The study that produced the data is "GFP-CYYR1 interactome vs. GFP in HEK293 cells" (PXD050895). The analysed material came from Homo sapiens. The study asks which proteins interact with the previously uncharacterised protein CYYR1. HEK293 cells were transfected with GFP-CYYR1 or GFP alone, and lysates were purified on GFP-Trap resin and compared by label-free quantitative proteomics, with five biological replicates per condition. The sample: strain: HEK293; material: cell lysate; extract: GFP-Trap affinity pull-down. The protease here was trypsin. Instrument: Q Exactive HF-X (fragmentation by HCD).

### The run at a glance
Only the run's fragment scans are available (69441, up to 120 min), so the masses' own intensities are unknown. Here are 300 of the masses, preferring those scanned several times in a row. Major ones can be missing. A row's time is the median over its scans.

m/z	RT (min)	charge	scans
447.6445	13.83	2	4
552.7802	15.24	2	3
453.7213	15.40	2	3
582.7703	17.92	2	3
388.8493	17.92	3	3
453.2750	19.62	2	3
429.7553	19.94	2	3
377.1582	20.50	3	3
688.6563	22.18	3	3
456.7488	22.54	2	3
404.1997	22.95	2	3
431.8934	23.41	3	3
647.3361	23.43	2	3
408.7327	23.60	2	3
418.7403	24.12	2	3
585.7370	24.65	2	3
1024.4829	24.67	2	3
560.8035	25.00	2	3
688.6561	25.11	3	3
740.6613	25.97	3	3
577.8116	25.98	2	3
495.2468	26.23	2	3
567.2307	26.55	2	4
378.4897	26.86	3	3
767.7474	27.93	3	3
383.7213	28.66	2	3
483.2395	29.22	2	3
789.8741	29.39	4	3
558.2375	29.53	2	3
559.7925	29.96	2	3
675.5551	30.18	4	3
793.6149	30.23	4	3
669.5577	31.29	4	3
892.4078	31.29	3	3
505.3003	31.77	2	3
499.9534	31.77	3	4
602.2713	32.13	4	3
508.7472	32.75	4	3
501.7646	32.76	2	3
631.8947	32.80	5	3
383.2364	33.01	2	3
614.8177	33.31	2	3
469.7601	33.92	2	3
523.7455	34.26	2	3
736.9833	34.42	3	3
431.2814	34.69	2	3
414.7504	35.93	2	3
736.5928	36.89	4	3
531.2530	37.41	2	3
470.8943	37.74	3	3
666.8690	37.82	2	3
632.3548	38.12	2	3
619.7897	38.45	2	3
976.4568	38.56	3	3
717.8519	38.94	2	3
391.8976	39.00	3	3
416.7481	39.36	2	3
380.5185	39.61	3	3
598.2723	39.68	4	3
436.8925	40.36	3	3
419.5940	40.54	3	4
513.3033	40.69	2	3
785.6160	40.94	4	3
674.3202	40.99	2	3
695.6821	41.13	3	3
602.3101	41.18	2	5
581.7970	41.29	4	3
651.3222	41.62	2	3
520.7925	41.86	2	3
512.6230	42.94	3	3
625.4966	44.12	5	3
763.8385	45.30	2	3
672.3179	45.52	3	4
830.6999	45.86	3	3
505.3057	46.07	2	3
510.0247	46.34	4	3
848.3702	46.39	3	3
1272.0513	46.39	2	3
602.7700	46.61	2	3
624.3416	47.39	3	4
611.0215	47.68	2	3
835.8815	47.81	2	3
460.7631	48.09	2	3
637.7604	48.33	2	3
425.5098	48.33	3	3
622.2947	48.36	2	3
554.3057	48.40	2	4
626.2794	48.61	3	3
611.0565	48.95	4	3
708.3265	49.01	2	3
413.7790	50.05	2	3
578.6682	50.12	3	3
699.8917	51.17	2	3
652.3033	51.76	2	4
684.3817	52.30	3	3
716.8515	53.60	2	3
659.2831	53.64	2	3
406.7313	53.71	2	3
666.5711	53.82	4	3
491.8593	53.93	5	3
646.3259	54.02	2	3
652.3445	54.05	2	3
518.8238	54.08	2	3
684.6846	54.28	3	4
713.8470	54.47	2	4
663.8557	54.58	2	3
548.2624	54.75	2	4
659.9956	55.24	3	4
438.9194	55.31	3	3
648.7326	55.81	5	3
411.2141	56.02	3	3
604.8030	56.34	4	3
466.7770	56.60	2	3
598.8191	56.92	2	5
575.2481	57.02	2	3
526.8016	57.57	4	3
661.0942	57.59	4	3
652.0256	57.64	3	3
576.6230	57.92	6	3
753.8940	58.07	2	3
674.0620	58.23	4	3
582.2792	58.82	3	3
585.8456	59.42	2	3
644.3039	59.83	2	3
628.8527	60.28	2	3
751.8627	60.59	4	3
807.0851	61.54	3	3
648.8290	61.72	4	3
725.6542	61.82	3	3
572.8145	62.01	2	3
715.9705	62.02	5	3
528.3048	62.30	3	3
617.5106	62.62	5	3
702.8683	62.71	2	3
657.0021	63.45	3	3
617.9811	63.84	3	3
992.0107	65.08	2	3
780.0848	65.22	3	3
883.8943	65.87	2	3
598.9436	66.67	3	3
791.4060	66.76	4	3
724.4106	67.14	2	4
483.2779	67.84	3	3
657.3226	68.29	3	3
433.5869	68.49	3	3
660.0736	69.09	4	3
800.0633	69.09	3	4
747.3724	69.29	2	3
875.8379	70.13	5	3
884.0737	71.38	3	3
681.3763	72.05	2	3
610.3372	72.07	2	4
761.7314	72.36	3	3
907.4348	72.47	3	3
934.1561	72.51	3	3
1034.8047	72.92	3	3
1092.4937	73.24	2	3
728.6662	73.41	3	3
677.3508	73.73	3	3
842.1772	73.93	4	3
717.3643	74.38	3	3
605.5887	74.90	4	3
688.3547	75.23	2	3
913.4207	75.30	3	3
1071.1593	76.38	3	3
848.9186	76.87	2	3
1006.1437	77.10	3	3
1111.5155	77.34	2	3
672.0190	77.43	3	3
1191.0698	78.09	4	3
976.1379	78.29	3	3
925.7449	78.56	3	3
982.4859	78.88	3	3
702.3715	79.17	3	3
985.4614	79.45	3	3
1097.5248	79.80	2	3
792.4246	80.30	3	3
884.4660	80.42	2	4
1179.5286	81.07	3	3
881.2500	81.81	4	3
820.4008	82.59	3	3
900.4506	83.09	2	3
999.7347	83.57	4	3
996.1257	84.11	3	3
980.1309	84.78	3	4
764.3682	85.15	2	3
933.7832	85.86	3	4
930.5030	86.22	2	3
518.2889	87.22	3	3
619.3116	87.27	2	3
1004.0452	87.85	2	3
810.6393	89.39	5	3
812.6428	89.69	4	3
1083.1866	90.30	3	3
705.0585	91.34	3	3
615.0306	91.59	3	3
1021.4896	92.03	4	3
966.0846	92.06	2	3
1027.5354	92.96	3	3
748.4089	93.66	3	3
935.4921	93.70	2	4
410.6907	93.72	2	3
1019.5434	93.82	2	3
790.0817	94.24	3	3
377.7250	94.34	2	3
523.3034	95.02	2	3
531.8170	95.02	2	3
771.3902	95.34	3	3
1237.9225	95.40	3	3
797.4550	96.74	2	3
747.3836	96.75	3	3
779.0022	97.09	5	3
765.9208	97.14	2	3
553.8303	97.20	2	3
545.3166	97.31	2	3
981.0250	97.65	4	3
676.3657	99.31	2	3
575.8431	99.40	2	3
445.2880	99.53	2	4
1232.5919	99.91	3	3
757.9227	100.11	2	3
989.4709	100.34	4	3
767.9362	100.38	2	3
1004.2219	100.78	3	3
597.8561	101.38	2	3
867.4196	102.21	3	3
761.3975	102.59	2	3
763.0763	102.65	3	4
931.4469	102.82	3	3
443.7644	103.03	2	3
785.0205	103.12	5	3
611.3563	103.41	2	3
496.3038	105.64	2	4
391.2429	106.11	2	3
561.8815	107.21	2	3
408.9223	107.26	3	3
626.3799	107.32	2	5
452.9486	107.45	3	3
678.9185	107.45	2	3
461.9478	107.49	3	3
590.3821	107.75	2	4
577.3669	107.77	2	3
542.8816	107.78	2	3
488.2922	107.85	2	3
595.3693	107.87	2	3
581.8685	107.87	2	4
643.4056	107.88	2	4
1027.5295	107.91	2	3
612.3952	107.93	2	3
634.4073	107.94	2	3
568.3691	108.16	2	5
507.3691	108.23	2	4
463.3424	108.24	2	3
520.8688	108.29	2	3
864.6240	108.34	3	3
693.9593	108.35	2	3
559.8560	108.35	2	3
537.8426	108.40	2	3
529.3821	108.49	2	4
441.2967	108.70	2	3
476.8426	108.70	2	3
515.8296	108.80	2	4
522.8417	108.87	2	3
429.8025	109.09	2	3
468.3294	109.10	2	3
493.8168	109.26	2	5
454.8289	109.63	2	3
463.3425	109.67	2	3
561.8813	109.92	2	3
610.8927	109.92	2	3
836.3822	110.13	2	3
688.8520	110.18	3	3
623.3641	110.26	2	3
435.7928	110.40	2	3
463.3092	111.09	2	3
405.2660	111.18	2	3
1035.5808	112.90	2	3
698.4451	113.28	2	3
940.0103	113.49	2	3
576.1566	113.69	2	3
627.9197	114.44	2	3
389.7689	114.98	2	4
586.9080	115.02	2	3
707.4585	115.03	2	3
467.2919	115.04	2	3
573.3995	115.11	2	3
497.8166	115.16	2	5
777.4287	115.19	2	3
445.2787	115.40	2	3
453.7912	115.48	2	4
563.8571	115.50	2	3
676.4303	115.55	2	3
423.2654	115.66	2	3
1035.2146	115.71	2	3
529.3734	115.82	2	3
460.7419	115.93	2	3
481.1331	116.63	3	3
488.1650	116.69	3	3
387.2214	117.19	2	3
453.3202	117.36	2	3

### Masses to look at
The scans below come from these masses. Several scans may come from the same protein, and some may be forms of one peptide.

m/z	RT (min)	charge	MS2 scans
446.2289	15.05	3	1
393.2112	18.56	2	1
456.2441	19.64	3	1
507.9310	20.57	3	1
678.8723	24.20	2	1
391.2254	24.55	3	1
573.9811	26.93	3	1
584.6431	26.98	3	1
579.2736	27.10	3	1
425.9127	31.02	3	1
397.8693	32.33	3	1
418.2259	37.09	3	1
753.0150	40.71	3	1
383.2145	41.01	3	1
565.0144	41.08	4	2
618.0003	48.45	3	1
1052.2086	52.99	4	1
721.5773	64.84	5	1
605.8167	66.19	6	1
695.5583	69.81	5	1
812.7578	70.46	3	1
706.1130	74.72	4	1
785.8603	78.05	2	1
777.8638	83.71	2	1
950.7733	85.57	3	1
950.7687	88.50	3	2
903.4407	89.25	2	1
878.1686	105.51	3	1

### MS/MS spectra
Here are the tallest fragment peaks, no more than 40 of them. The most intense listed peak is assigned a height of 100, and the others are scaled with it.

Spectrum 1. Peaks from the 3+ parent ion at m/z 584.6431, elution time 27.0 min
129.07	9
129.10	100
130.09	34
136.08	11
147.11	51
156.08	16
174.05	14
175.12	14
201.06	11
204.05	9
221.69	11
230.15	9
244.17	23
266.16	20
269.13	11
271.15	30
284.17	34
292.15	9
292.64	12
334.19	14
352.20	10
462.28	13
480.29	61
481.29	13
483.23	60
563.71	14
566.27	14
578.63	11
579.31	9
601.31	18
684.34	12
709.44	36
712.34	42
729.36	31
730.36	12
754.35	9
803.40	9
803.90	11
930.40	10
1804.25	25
Top candidate: RNPDTQW(diox)ITKPVHK - fairly high
Source protein: Large ribosomal subunit protein eL15 (RPL15, P61313)
Annotated peaks:
ion	m/z
y1-H2O	129.10
y1-NH3	130.09
y1	147.11
internal TK	230.15
y2-H2O	266.16
b2	271.15
y2	284.17
b5^2	292.64
internal PVH	334.19
y4-H2O	462.28
y4	480.29
b4	483.23
b5-H2O	566.27
a6	684.34
y6	709.44
b6	712.34
b7	930.40

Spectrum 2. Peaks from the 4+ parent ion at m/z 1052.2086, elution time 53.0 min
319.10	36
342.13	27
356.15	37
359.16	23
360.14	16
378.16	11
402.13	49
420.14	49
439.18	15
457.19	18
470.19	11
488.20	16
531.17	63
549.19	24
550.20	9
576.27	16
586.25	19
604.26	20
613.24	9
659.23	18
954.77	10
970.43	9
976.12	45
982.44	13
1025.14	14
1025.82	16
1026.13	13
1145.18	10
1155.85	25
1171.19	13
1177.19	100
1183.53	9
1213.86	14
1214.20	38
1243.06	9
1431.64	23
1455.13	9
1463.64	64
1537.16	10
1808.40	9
Top candidate: (ac)-M(ox)ETEQPEETFPNTETNGEFGKRPAEDM(ox)EEEQAFKR - low
Source protein: Heterogeneous nuclear ribonucleoprotein K (HNRNPK, P61978), if the peptide is right
Annotated peaks:
ion	m/z
b2	319.10
b3-CH4SO	356.15
internal TEQ	359.16
b3-H2O	402.13
b3	420.14
internal PEET	457.19
internal ETEQ	488.20
b4-H2O	531.17
b4	549.19
internal PEETF	604.26
b5-CH4SO	613.24
b5-H2O	659.23
y25^3	976.12
y26^3	1025.14
y30^3	1177.19
y9	1183.53
y21^2	1243.06
y25-NH3^2	1455.13
y25^2	1463.64

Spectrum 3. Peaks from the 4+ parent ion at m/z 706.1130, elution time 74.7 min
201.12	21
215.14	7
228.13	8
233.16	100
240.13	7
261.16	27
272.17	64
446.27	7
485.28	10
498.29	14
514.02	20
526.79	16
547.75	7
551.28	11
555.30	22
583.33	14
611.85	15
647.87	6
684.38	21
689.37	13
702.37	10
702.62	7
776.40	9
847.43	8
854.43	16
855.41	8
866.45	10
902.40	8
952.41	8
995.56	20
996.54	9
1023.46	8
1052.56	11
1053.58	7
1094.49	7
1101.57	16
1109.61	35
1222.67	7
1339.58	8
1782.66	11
Top candidate: FIADCYTRLEAASSALGGPTLTHAVTR - fairly high
Source protein: Ubiquitin carboxyl-terminal hydrolase 24 (USP24, Q9UPU5)
Annotated peaks:
ion	m/z
internal VT	201.12
internal TL	215.14
internal LGG	228.13
a2	233.16
b2	261.16
y4	446.27
y9^2	498.29
y10^2	526.79
y11^2	555.30
y5	583.33
y12^2	611.85
y6	684.38
y25^3	854.43
y9	995.56
y11	1109.61
y12	1222.67

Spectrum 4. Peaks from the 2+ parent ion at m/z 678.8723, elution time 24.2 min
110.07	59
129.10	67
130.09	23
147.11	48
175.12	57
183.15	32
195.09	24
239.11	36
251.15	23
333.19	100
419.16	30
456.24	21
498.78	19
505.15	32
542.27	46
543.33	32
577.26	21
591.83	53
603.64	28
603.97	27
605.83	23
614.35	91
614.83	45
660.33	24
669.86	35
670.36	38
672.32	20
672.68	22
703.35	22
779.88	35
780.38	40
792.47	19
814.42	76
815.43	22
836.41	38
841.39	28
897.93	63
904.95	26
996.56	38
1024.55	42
Top candidate: GNRVDGSKPIWK - fairly high
Source protein: FMR1-interacting protein NUFIP2 (NUFIP2, Q7Z417)
Annotated peaks:
ion	m/z
y1-H2O	129.10
y1-NH3	130.09
y1	147.11
y2	333.19
b9^2	456.24
b5	542.27
y4	543.33
b11^2	605.83
parent-H2O^2	669.86
parent-NH3^2	670.36
b8	814.42
a10	996.56
b10	1024.55

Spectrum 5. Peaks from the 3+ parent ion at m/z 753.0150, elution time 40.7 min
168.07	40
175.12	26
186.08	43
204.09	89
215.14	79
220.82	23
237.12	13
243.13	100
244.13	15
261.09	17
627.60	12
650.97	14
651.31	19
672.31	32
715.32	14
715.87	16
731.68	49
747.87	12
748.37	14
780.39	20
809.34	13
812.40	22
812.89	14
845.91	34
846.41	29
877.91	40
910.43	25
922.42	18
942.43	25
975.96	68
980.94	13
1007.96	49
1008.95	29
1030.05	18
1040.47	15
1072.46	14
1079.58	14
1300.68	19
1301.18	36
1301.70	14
Top candidate: LEMEMEAARHEHQVM(ox)LMR - medium; or LEMEMEAARHEHQVMLM(ox)R - very low
These differ only in where the modification sits.
Source protein: Non-POU domain-containing octamer-binding protein (NONO, Q15233)
Annotated peaks (first sequence):
ion	m/z
y1	175.12
a2	215.14
b2	243.13
y16^3	672.31
y17^3	715.32
y12-CH4SO^2	715.87
parent-CH4SO^3	731.68
y12^2	747.87
y12^2 M+1	748.37
y13-CH4SO^2	780.39
y13^2	812.40
y14-CH4SO^2	845.91
y14^2	877.91
y15-CH4SO^2	910.43
y15^2	942.43
y16^2	1007.96
y17-CH4SO^2	1040.47
y17^2	1072.46

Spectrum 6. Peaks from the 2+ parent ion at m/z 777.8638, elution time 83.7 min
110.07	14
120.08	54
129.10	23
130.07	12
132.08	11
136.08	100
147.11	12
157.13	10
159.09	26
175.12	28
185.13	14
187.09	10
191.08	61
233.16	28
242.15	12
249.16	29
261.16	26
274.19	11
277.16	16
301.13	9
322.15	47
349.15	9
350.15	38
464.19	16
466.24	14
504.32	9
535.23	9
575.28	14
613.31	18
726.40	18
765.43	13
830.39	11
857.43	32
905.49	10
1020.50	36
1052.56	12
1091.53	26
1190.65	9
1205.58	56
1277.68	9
Top candidate: YWNAYMLFYQR - high
Source protein: Ubiquitin carboxyl-terminal hydrolase 24 (USP24, Q9UPU5)
Annotated peaks:
ion	m/z
imm. F	120.08
imm. Y	136.08
imm. W	159.09
y1	175.12
internal LF-CO	233.16
internal LF	261.16
internal WN	301.13
a2	322.15
internal NAY	349.15
b2	350.15
b3	464.19
y3	466.24
b4	535.23
y4	613.31
y5	726.40
y6	857.43
y7	1020.50
y8	1091.53
y9	1205.58

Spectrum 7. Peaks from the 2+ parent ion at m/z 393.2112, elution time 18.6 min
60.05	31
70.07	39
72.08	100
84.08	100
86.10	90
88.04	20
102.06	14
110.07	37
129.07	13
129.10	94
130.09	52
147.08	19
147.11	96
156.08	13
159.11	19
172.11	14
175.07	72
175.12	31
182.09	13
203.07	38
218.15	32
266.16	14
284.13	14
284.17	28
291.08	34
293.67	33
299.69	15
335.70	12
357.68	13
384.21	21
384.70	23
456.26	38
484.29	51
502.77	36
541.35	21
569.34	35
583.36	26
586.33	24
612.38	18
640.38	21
Top candidate: DSVSLHK - high
Source protein: Ubiquitin carboxyl-terminal hydrolase 24 (USP24, Q9UPU5)
Annotated peaks:
ion	m/z
imm. S	60.05
imm. V	72.08
imm. K-NH3	84.08
imm. L/I	86.10
a1	88.04
imm. H	110.07
y1-H2O	129.10
y1-NH3	130.09
y1	147.11
a2	175.07
b2	203.07
y2-H2O	266.16
b3-H2O	284.13
y2	284.17
y6^2	335.70
parent-H2O^2	384.21
y4	484.29
y5	583.36

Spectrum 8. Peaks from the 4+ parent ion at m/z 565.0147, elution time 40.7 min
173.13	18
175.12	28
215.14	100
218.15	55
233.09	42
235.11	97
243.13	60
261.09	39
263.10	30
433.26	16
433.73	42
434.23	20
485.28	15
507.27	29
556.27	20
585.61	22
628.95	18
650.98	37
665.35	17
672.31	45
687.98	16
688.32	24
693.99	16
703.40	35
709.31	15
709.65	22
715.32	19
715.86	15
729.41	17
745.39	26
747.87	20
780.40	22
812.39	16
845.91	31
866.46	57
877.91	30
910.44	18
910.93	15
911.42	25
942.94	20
Top candidate: LEMEMEAARHEHQVM(ox)LMR - low; or LEMEMEAARHEHQVMLM(ox)R - very low
These differ only in where the modification sits.
Source protein: Non-POU domain-containing octamer-binding protein (NONO, Q15233)
Annotated peaks (first sequence):
ion	m/z
y1	175.12
a2	215.14
b2	243.13
y14^3	585.61
y5	665.35
y16^3	672.31
y17^3	715.32
y12^2	747.87
y13-CH4SO^2	780.40
y13^2	812.39
y14-CH4SO^2	845.91
y7-CH4SO	866.46
y14^2	877.91

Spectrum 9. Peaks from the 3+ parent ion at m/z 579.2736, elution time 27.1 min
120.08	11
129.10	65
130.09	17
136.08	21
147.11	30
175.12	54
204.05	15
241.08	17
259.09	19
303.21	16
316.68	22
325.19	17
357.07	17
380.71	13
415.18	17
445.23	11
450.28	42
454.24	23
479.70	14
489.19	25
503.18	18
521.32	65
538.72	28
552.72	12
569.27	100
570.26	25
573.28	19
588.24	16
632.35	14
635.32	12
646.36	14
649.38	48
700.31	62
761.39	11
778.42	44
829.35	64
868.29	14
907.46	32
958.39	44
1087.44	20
Top candidate: RPAEDMEEEQAFKR - high
Source protein: Heterogeneous nuclear ribonucleoprotein K (HNRNPK, P61978)
Annotated peaks:
ion	m/z
imm. F	120.08
y1	175.12
internal EE-H2O	241.08
internal EE	259.09
y2	303.21
y5-NH3^2	316.68
y6-H2O^2	380.71
b7^2	415.18
y7-H2O^2	445.23
y3	450.28
b4	454.24
b8^2	479.70
y4	521.32
b5	569.27
y5-NH3	632.35
y5	649.38
b6	700.31
y6-NH3	761.39
y6	778.42
b7	829.35
y7	907.46
b8	958.39
b9	1087.44

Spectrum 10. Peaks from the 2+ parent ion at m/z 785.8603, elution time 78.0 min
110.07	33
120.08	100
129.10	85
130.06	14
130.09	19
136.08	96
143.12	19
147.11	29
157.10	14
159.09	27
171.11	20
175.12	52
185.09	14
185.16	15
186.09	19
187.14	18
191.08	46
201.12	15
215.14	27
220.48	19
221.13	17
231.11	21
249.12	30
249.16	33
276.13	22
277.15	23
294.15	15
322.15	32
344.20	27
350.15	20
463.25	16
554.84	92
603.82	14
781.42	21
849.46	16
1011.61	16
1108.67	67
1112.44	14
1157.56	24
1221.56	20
Relative to scan 6, the neutral mass is about 15.99 Da heavier. Shared peaks include that scan's b2 and y1. Shifted by that mass: that scan's y9 to 1221.56.
Top candidate: YWNAYM(ox)LFYQR - low
Source protein: Ubiquitin carboxyl-terminal hydrolase 24 (USP24, Q9UPU5), if the peptide is right
Annotated peaks:
ion	m/z
imm. F	120.08
imm. Y	136.08
imm. W	159.09
y1	175.12
a2	322.15
b2	350.15
y9	1221.56

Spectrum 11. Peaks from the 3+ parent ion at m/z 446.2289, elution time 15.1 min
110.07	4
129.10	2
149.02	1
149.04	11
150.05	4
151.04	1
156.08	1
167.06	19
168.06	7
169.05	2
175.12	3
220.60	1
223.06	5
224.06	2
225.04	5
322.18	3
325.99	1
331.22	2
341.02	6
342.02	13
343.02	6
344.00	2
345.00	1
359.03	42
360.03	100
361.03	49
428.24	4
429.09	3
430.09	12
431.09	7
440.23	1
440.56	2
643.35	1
Top candidate: QAGGHKDPEKNR - low
Source protein: Tubulin-specific chaperone E (TBCE, Q15813), if the peptide is right
Annotated peaks:
ion	m/z
imm. H	110.07
y1	175.12
y5^2	322.18
parent-H2O^3	440.23
parent-NH3^3	440.56
y5	643.35

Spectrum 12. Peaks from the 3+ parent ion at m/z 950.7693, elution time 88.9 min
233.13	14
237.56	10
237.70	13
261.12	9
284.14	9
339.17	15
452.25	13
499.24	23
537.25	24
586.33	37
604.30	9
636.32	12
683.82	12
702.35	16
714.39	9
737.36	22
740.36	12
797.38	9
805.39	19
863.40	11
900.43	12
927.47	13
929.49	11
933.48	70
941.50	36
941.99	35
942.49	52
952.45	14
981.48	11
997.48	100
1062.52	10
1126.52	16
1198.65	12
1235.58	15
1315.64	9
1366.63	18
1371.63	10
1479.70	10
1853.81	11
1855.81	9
Top candidate: YDEQIRFPWMLNMEPYTVSGM(ox)AR - high
Source protein: Ubiquitin carboxyl-terminal hydrolase 24 (USP24, Q9UPU5)
Annotated peaks:
ion	m/z
internal PY-CO	233.13
internal PY	261.12
internal PW	284.14
y9^2	499.24
y5	537.25
y6	636.32
b10^2	683.82
y7	737.36
b11^2	740.36
b12^2	797.38
b6	805.39
y8	900.43
y9-CH4SO	933.48
b7	952.45
y9	997.48
y10-CH4SO	1062.52
y10	1126.52
b9	1235.58
b10	1366.63
y12	1371.63
b11	1479.70
b14	1853.81

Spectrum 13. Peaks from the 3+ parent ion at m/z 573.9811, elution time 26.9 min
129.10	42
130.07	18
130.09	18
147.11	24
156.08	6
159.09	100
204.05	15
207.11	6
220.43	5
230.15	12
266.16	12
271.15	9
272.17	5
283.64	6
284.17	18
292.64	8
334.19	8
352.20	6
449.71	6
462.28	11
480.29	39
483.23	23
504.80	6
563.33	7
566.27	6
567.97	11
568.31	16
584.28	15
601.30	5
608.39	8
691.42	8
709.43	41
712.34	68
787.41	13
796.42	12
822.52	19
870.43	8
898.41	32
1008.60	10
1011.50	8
Against scan 1, the neutral mass is about 31.99 Da lighter. Shared peaks include scan 1's b2, b4, b5^2, b6, y1, y2, y4 and y6. Shifted by that mass: scan 1's b7 to 898.41.
Top candidate: RNPDTQWITKPVHK - high
Source protein: Large ribosomal subunit protein eL15 (RPL15, P61313)
Annotated peaks:
ion	m/z
y1-H2O	129.10
y1-NH3	130.09
y1	147.11
imm. W	159.09
internal TK	230.15
y2-H2O	266.16
b2	271.15
b5-H2O^2	283.64
y2	284.17
b5^2	292.64
internal PVH	334.19
b7^2	449.71
y4-H2O	462.28
y4	480.29
b4	483.23
y8^2	504.80
b5-H2O	566.27
parent-H2O^3	567.97
parent-NH3^3	568.31
b5	584.28
y5	608.39
y6-H2O	691.42
y6	709.43
b6	712.34
b13^2	787.41
y7	822.52
b7	898.41
y8	1008.60
b8	1011.50

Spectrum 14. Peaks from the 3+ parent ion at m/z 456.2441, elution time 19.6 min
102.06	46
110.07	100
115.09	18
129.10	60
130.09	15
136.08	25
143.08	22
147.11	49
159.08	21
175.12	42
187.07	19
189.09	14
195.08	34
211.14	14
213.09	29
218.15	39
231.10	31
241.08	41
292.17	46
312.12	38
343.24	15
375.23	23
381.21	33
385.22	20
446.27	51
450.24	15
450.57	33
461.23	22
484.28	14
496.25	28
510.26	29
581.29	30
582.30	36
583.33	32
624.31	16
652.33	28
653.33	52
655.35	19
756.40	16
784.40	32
Top candidate: RVEVNGEHATVR - high
Source protein: Tubulin-specific chaperone E (TBCE, Q15813)
Annotated peaks:
ion	m/z
imm. E	102.06
imm. H	110.07
y1	175.12
y5^2	292.17
y3	375.23
b3	385.22
y4	446.27
parent-H2O^3	450.24
parent-NH3^3	450.57
b8^2	461.23
b4	484.28
y5	583.33
b6	655.35
a7	756.40
b7	784.40

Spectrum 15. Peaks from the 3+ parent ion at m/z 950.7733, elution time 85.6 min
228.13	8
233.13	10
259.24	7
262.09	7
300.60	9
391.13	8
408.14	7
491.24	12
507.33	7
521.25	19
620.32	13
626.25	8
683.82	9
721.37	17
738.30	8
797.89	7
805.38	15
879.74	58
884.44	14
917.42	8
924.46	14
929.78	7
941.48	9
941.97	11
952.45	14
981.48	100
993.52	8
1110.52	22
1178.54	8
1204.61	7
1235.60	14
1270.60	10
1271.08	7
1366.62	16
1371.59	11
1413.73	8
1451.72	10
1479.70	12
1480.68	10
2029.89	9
Same precursor as scan 12, but 3 min earlier. A modification may sit on another residue here, which would move the fragments between the two sites. Recurring here: scan 12's b6, b7, b9, b10, b10^2 and b11.
Top candidate: YDEQIRFPWMLNM(ox)EPYTVSGMAR - high
Source protein: Ubiquitin carboxyl-terminal hydrolase 24 (USP24, Q9UPU5)
Annotated peaks:
ion	m/z
internal LN	228.13
internal NM(ox)	262.09
internal NM(ox)E	391.13
b3	408.14
y9^2	491.24
y5	521.25
y6	620.32
b10^2	683.82
y7	721.37
b6	805.38
y8	884.44
a7	924.46
b7	952.45
y9	981.48
y10	1110.52
b9	1235.60
b10	1366.62
y12	1371.59
b11	1479.70

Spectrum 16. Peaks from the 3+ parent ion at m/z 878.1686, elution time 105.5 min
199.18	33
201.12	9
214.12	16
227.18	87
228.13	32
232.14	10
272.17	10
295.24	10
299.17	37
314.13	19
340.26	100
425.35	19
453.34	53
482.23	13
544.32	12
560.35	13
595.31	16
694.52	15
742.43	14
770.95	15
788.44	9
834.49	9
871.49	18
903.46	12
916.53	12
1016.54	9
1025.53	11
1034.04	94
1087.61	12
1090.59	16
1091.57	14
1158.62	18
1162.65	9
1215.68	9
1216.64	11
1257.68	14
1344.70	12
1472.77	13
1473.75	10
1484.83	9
Top candidate: LLLLIPTDPAIQEALDQLDSLGRK - fairly high
Source protein: Ubiquitin carboxyl-terminal hydrolase 24 (USP24, Q9UPU5)
Annotated peaks:
ion	m/z
a2	199.18
internal SL	201.12
b2	227.18
internal PTD	314.13
b3	340.26
a4	425.35
b4	453.34
internal PTDPA	482.23
y5	560.35
internal PTDPAI	595.31
y8	916.53
y19-NH3^2	1025.53
y19^2	1034.04
y20^2	1090.59
y11	1215.68
y12	1344.70
y13	1472.77

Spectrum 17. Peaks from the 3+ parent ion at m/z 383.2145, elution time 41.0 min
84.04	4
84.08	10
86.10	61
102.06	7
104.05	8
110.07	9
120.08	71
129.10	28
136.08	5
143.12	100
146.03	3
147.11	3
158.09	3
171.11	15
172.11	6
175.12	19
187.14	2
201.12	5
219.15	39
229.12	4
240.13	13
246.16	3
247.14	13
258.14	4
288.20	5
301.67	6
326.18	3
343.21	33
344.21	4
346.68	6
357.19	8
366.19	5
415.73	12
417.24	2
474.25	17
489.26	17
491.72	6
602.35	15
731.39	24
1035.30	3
Top candidate: GLFVEKMPAR - high
Source protein: Ubiquitin carboxyl-terminal hydrolase 24 (USP24, Q9UPU5)
Annotated peaks:
ion	m/z
imm. E-H2O	84.04
imm. K-NH3	84.08
imm. L/I	86.10
imm. E	102.06
imm. M	104.05
imm. F	120.08
a2	143.12
y1-NH3	158.09
b2	171.11
y3^2	172.11
y1	175.12
internal FV-CO	219.15
y4-NH3^2	229.12
internal EK-H2O	240.13
y2	246.16
internal FV	247.14
internal EK	258.14
y5^2	301.67
y3-NH3	326.18
y3	343.21
y6-H2O^2	357.19
y6^2	366.19
y7^2	415.73
y4	474.25
y8^2	489.26
y5	602.35
y6	731.39

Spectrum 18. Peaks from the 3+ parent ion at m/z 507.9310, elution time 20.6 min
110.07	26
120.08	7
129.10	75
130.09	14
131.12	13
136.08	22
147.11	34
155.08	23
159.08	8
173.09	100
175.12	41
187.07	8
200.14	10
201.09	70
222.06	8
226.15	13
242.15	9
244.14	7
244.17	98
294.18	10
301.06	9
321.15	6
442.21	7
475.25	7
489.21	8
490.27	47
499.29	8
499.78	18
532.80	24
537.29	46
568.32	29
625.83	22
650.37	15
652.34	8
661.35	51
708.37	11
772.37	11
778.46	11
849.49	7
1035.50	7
Top candidate: AEADAGGTAKLPHQR - high
Source protein: Inositol-tetrakisphosphate 1-kinase (ITPK1, Q13572)
Annotated peaks:
ion	m/z
imm. H	110.07
internal GT	159.08
a2	173.09
y1	175.12
internal AD	187.07
internal AK	200.14
b2	201.09
y10^2	532.80
y4	537.29
y11^2	568.32
y12^2	625.83
y5	650.37
y13-H2O^2	652.34
y13^2	661.35
y6	778.46
y7	849.49

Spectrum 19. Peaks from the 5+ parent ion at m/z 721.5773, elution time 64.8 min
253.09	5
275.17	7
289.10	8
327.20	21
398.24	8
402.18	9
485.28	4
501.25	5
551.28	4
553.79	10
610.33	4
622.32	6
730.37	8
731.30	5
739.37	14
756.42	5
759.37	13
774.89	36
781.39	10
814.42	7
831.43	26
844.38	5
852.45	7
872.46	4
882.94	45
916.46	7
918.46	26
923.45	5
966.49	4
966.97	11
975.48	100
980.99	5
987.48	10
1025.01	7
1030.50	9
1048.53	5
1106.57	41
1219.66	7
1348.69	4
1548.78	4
Top candidate: unknown

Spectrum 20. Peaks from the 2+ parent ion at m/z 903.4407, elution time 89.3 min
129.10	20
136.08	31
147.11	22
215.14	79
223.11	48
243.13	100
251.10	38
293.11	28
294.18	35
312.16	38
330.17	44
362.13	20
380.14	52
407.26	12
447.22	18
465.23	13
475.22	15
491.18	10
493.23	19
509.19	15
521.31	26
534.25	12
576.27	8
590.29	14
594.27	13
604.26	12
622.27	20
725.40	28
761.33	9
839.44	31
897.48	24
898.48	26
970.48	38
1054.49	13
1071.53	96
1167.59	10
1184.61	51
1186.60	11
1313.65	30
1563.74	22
Top candidate: LESYEITMNGFNLFK - high
Source protein: Ubiquitin carboxyl-terminal hydrolase 24 (USP24, Q9UPU5)
Annotated peaks:
ion	m/z
y1-H2O	129.10
imm. Y	136.08
y1	147.11
a2	215.14
internal SY-CO	223.11
b2	243.13
internal SY	251.10
internal YE	293.11
y2	294.18
b3-H2O	312.16
b3	330.17
internal ESY-H2O	362.13
internal ESY	380.14
y3	407.26
a4	465.23
b4-H2O	475.22
b4	493.23
internal ESYE	509.19
y4	521.31
a5	594.27
b5-H2O	604.26
b5	622.27
y6	725.40
y7	839.44
y8	970.48
y9-NH3	1054.49
y9	1071.53
y10-NH3	1167.59
y10	1184.61
y11	1313.65
y13	1563.74

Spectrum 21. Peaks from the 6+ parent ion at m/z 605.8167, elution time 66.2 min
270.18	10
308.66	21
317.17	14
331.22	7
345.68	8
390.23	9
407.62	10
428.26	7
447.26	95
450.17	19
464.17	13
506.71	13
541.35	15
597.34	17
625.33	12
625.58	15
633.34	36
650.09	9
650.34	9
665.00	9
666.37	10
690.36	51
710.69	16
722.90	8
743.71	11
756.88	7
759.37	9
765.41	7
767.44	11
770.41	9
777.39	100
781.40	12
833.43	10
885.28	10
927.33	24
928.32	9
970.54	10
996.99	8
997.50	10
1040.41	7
Top candidate: VALTENYELVGVIVHSGQAHAGHYYSFIKDRR - low
Source protein: Ubiquitin carboxyl-terminal hydrolase 24 (USP24, Q9UPU5), if the peptide is right
Annotated peaks:
ion	m/z
y2	331.22
y17^3	665.00
y18^3	710.69
y19^3	743.71
y12^2	756.88
y20^3	781.40
y22^3	833.43
y17^2	996.99

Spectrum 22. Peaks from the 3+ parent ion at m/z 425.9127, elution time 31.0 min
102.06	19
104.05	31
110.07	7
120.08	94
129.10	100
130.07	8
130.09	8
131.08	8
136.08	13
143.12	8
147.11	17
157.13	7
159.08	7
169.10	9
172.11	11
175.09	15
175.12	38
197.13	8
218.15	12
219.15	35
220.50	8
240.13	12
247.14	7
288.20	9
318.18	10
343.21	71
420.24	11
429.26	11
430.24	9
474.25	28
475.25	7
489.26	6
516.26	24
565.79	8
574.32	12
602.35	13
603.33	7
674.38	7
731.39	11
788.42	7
Against scan 17, this peptide measures about 128.09 Da heavier. The peaks in common include scan 17's y1, y3, y3^2, y4, y5, y6 and y8^2.
Top candidate: KGLFVEKMPAR - high
Source protein: Ubiquitin carboxyl-terminal hydrolase 24 (USP24, Q9UPU5)
Annotated peaks:
ion	m/z
imm. E	102.06
imm. M	104.05
imm. F	120.08
b2-NH3	169.10
y3^2	172.11
y1	175.12
internal FV-CO	219.15
internal FV	247.14
internal GLF	318.18
y3	343.21
parent-NH3^3	420.24
y4	474.25
y8^2	489.26
y10^2	574.32
y5	602.35
b6	674.38
y6	731.39

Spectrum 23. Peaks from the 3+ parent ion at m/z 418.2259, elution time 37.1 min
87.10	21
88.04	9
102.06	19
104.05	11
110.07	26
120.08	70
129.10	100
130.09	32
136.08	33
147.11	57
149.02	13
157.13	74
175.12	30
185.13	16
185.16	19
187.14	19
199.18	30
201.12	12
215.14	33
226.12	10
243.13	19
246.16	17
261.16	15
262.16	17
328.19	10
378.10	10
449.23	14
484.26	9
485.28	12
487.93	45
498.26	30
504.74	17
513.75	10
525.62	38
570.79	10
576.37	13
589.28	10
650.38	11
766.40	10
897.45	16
Top candidate: ILEMNDKYVK - fairly high
Source protein: MORC family CW-type zinc finger protein 3 (MORC3, Q14149)
Annotated peaks:
ion	m/z
imm. D	88.04
imm. E	102.06
imm. M	104.05
y1-H2O	129.10
y1-NH3	130.09
imm. Y	136.08
y1	147.11
a2	199.18
y7^2	449.23
y8-H2O^2	504.74
y8^2	513.75
y6	766.40
y7	897.45

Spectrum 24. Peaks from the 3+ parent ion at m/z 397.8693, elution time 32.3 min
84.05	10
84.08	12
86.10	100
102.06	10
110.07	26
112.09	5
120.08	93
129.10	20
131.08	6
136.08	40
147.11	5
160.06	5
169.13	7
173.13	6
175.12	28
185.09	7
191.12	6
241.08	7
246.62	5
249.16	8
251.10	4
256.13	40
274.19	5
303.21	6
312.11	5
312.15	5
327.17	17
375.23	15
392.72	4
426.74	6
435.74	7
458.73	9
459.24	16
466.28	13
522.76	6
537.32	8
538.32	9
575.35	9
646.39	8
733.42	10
Top candidate: FACHSASLTVR - high
Source protein: Non-POU domain-containing octamer-binding protein (NONO, Q15233)
Annotated peaks:
ion	m/z
imm. L/I	86.10
imm. H	110.07
imm. R-NH3	112.09
imm. F	120.08
y1	175.12
a2	191.12
internal CH	241.08
y2	274.19
internal ACH	312.11
y3	375.23
y8-H2O^2	426.74
y8^2	435.74
y10^2	522.76
y5	575.35
y6	646.39
y7	733.42

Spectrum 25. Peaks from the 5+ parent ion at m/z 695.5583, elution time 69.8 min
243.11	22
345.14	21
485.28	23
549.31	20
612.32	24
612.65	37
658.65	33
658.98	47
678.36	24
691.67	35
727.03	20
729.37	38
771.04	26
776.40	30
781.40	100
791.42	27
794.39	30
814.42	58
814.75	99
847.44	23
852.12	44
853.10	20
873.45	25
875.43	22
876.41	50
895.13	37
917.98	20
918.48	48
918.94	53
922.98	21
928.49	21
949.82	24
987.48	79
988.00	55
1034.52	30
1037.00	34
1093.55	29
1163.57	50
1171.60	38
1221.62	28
Top candidate: VALTENYELVGVIVHSGQAHAGHYYSFIKDR - fairly high
Source protein: Ubiquitin carboxyl-terminal hydrolase 24 (USP24, Q9UPU5)
Annotated peaks:
ion	m/z
internal TEN	345.14
y17^3	658.65
y17^3 M+1	658.98
y18^3	691.67
y19^3	729.37
y21^3	781.40
y22^3	814.42
y22^3 M+1	814.75
y23^3	852.12
y15^2	875.43
y24^3	895.13
y16^2	918.94
y7	928.49
y17^2	987.48
y18^2	1037.00
y19^2	1093.55
y21^2	1171.60

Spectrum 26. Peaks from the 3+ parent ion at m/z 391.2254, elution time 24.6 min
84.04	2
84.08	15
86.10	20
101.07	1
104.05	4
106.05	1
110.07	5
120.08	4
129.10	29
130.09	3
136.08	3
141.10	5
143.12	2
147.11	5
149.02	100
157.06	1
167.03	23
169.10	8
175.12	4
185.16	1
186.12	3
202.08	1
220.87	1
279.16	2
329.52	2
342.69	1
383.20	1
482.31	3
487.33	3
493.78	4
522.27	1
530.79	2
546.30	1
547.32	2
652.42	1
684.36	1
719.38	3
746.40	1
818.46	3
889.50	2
Top candidate: GKPAVGDMLRK - high
Source protein: FMR1-interacting protein NUFIP2 (NUFIP2, Q7Z417)
Annotated peaks:
ion	m/z
imm. K-NH3	84.08
imm. L/I	86.10
imm. M	104.05
y1-H2O	129.10
y1-NH3	130.09
y1	147.11
b2-NH3	169.10
b2	186.12
y9^3	329.52
y9^2	493.78
y6	719.38
y7	818.46
y8	889.50

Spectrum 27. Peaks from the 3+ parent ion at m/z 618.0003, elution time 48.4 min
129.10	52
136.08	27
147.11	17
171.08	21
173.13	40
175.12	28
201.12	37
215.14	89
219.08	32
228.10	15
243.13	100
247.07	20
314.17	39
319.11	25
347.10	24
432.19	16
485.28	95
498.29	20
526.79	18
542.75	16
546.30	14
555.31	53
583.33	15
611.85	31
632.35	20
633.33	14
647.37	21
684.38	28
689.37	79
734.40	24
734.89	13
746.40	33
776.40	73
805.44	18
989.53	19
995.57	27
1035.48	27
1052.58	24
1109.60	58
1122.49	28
Relative to scan 3, this peptide measures about 969.44 Da lighter. The peaks in common include that scan's y5, y6, y9, y9^2, y10^2, y11, y11^2 and y12^2.
Top candidate: LEAASSALGGPTLTHAVTR - high
Source protein: Ubiquitin carboxyl-terminal hydrolase 24 (USP24, Q9UPU5)
Annotated peaks:
ion	m/z
internal VT-CO	173.13
y1	175.12
internal VT	201.12
a2	215.14
b2	243.13
b3	314.17
y9^2	498.29
y10^2	526.79
y11-H2O^2	546.30
y11^2	555.31
y5	583.33
y12^2	611.85
y13^2	647.37
y6	684.38
y15^2	734.40
y17^2	805.44
y9	995.57
y10	1052.58
y11	1109.60

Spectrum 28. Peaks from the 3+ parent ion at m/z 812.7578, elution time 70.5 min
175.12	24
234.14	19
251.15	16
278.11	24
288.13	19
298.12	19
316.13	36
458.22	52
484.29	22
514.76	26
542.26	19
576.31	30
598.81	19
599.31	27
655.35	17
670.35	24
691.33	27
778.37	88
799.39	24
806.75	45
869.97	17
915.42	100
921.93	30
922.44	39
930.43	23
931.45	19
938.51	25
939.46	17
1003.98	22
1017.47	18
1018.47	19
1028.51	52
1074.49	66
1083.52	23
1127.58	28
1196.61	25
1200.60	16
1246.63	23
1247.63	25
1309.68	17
Top candidate: EFGNLHNTVALLVLHSDVSSQR - high
Source protein: Ubiquitin carboxyl-terminal hydrolase 24 (USP24, Q9UPU5)
Annotated peaks:
ion	m/z
y1	175.12
internal LH	251.15
b3-H2O	316.13
y8^2	458.22
y9^2	514.76
b10^2	542.26
y5	576.31
b11^2	598.81
b12^2	655.35
y6	691.33
y7	778.37
parent-H2O^3	806.75
y16^2	869.97
y8	915.42
y17^2	938.51
y9	1028.51
b10	1083.52
y10	1127.58
b11	1196.61
b12	1309.68
Probably mixed in: EWIKPIMFSGGIGSMEADHISK/3 at m/z 811.74, with y2 234.14, y4 484.29, y5 599.31, y6 670.35, y7 799.39, y8 930.43, y9 1017.47, y10 1074.49, b11 1246.63

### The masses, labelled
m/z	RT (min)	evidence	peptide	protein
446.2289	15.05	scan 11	QAGGHKDPEKNR (uncertain)	TBCE, if the peptide is right
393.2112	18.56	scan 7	DSVSLHK	USP24
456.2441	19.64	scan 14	RVEVNGEHATVR	TBCE
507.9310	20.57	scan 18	AEADAGGTAKLPHQR	ITPK1
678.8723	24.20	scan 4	GNRVDGSKPIWK	NUFIP2
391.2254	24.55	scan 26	GKPAVGDMLRK	NUFIP2
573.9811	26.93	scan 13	RNPDTQWITKPVHK	RPL15
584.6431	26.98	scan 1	RNPDTQW(diox)ITKPVHK	RPL15
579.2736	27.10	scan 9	RPAEDMEEEQAFKR	HNRNPK
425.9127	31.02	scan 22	KGLFVEKMPAR	USP24
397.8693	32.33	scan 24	FACHSASLTVR	NONO
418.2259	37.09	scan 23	ILEMNDKYVK	MORC3
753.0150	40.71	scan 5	LEMEMEAARHEHQVM(ox)LMR (site uncertain)	NONO
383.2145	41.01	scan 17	GLFVEKMPAR	USP24
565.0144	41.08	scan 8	LEMEMEAARHEHQVM(ox)LMR (site uncertain)	NONO
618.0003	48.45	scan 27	LEAASSALGGPTLTHAVTR	USP24
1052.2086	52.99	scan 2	(ac)-M(ox)ETEQPEETFPNTETNGEFGKRPAEDM(ox)EEEQAFKR (uncertain)	HNRNPK, if the peptide is right
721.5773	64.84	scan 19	unassigned	-
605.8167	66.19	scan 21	VALTENYELVGVIVHSGQAHAGHYYSFIKDRR (uncertain)	USP24, if the peptide is right
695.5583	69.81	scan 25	VALTENYELVGVIVHSGQAHAGHYYSFIKDR	USP24
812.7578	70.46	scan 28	EFGNLHNTVALLVLHSDVSSQR	USP24
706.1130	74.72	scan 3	FIADCYTRLEAASSALGGPTLTHAVTR	USP24
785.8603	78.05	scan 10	YWNAYM(ox)LFYQR (uncertain)	USP24, if the peptide is right
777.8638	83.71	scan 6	YWNAYMLFYQR	USP24
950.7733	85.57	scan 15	YDEQIRFPWMLNM(ox)EPYTVSGMAR	USP24
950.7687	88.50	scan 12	YDEQIRFPWMLNMEPYTVSGM(ox)AR	USP24
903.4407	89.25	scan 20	LESYEITMNGFNLFK	USP24
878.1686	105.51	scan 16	LLLLIPTDPAIQEALDQLDSLGRK	USP24

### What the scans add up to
- Scans 3, 6, 7, 12, 15, 16, 17, 20, 22, 25, 27 and 28: 11 peptides of Ubiquitin carboxyl-terminal hydrolase 24 (USP24, Q9UPU5). These scans cover residues 779-793, 861-867, 869-895, 1104-1127, 1900-1922, 1948-1978, 2031-2041, 2105-2115 and 2336-2357 of its 2620 residues. Scans 10 and 21 may belong here too.
- Scans 4 and 26: 2 peptides of FMR1-interacting protein NUFIP2 (NUFIP2, Q7Z417). These scans cover residues 270-281 and 292-302 of its 695 residues.
- Scans 5, 8 and 24: 2 peptides of Non-POU domain-containing octamer-binding protein (NONO, Q15233). These scans cover residues 143-153 and 296-313 of its 471 residues.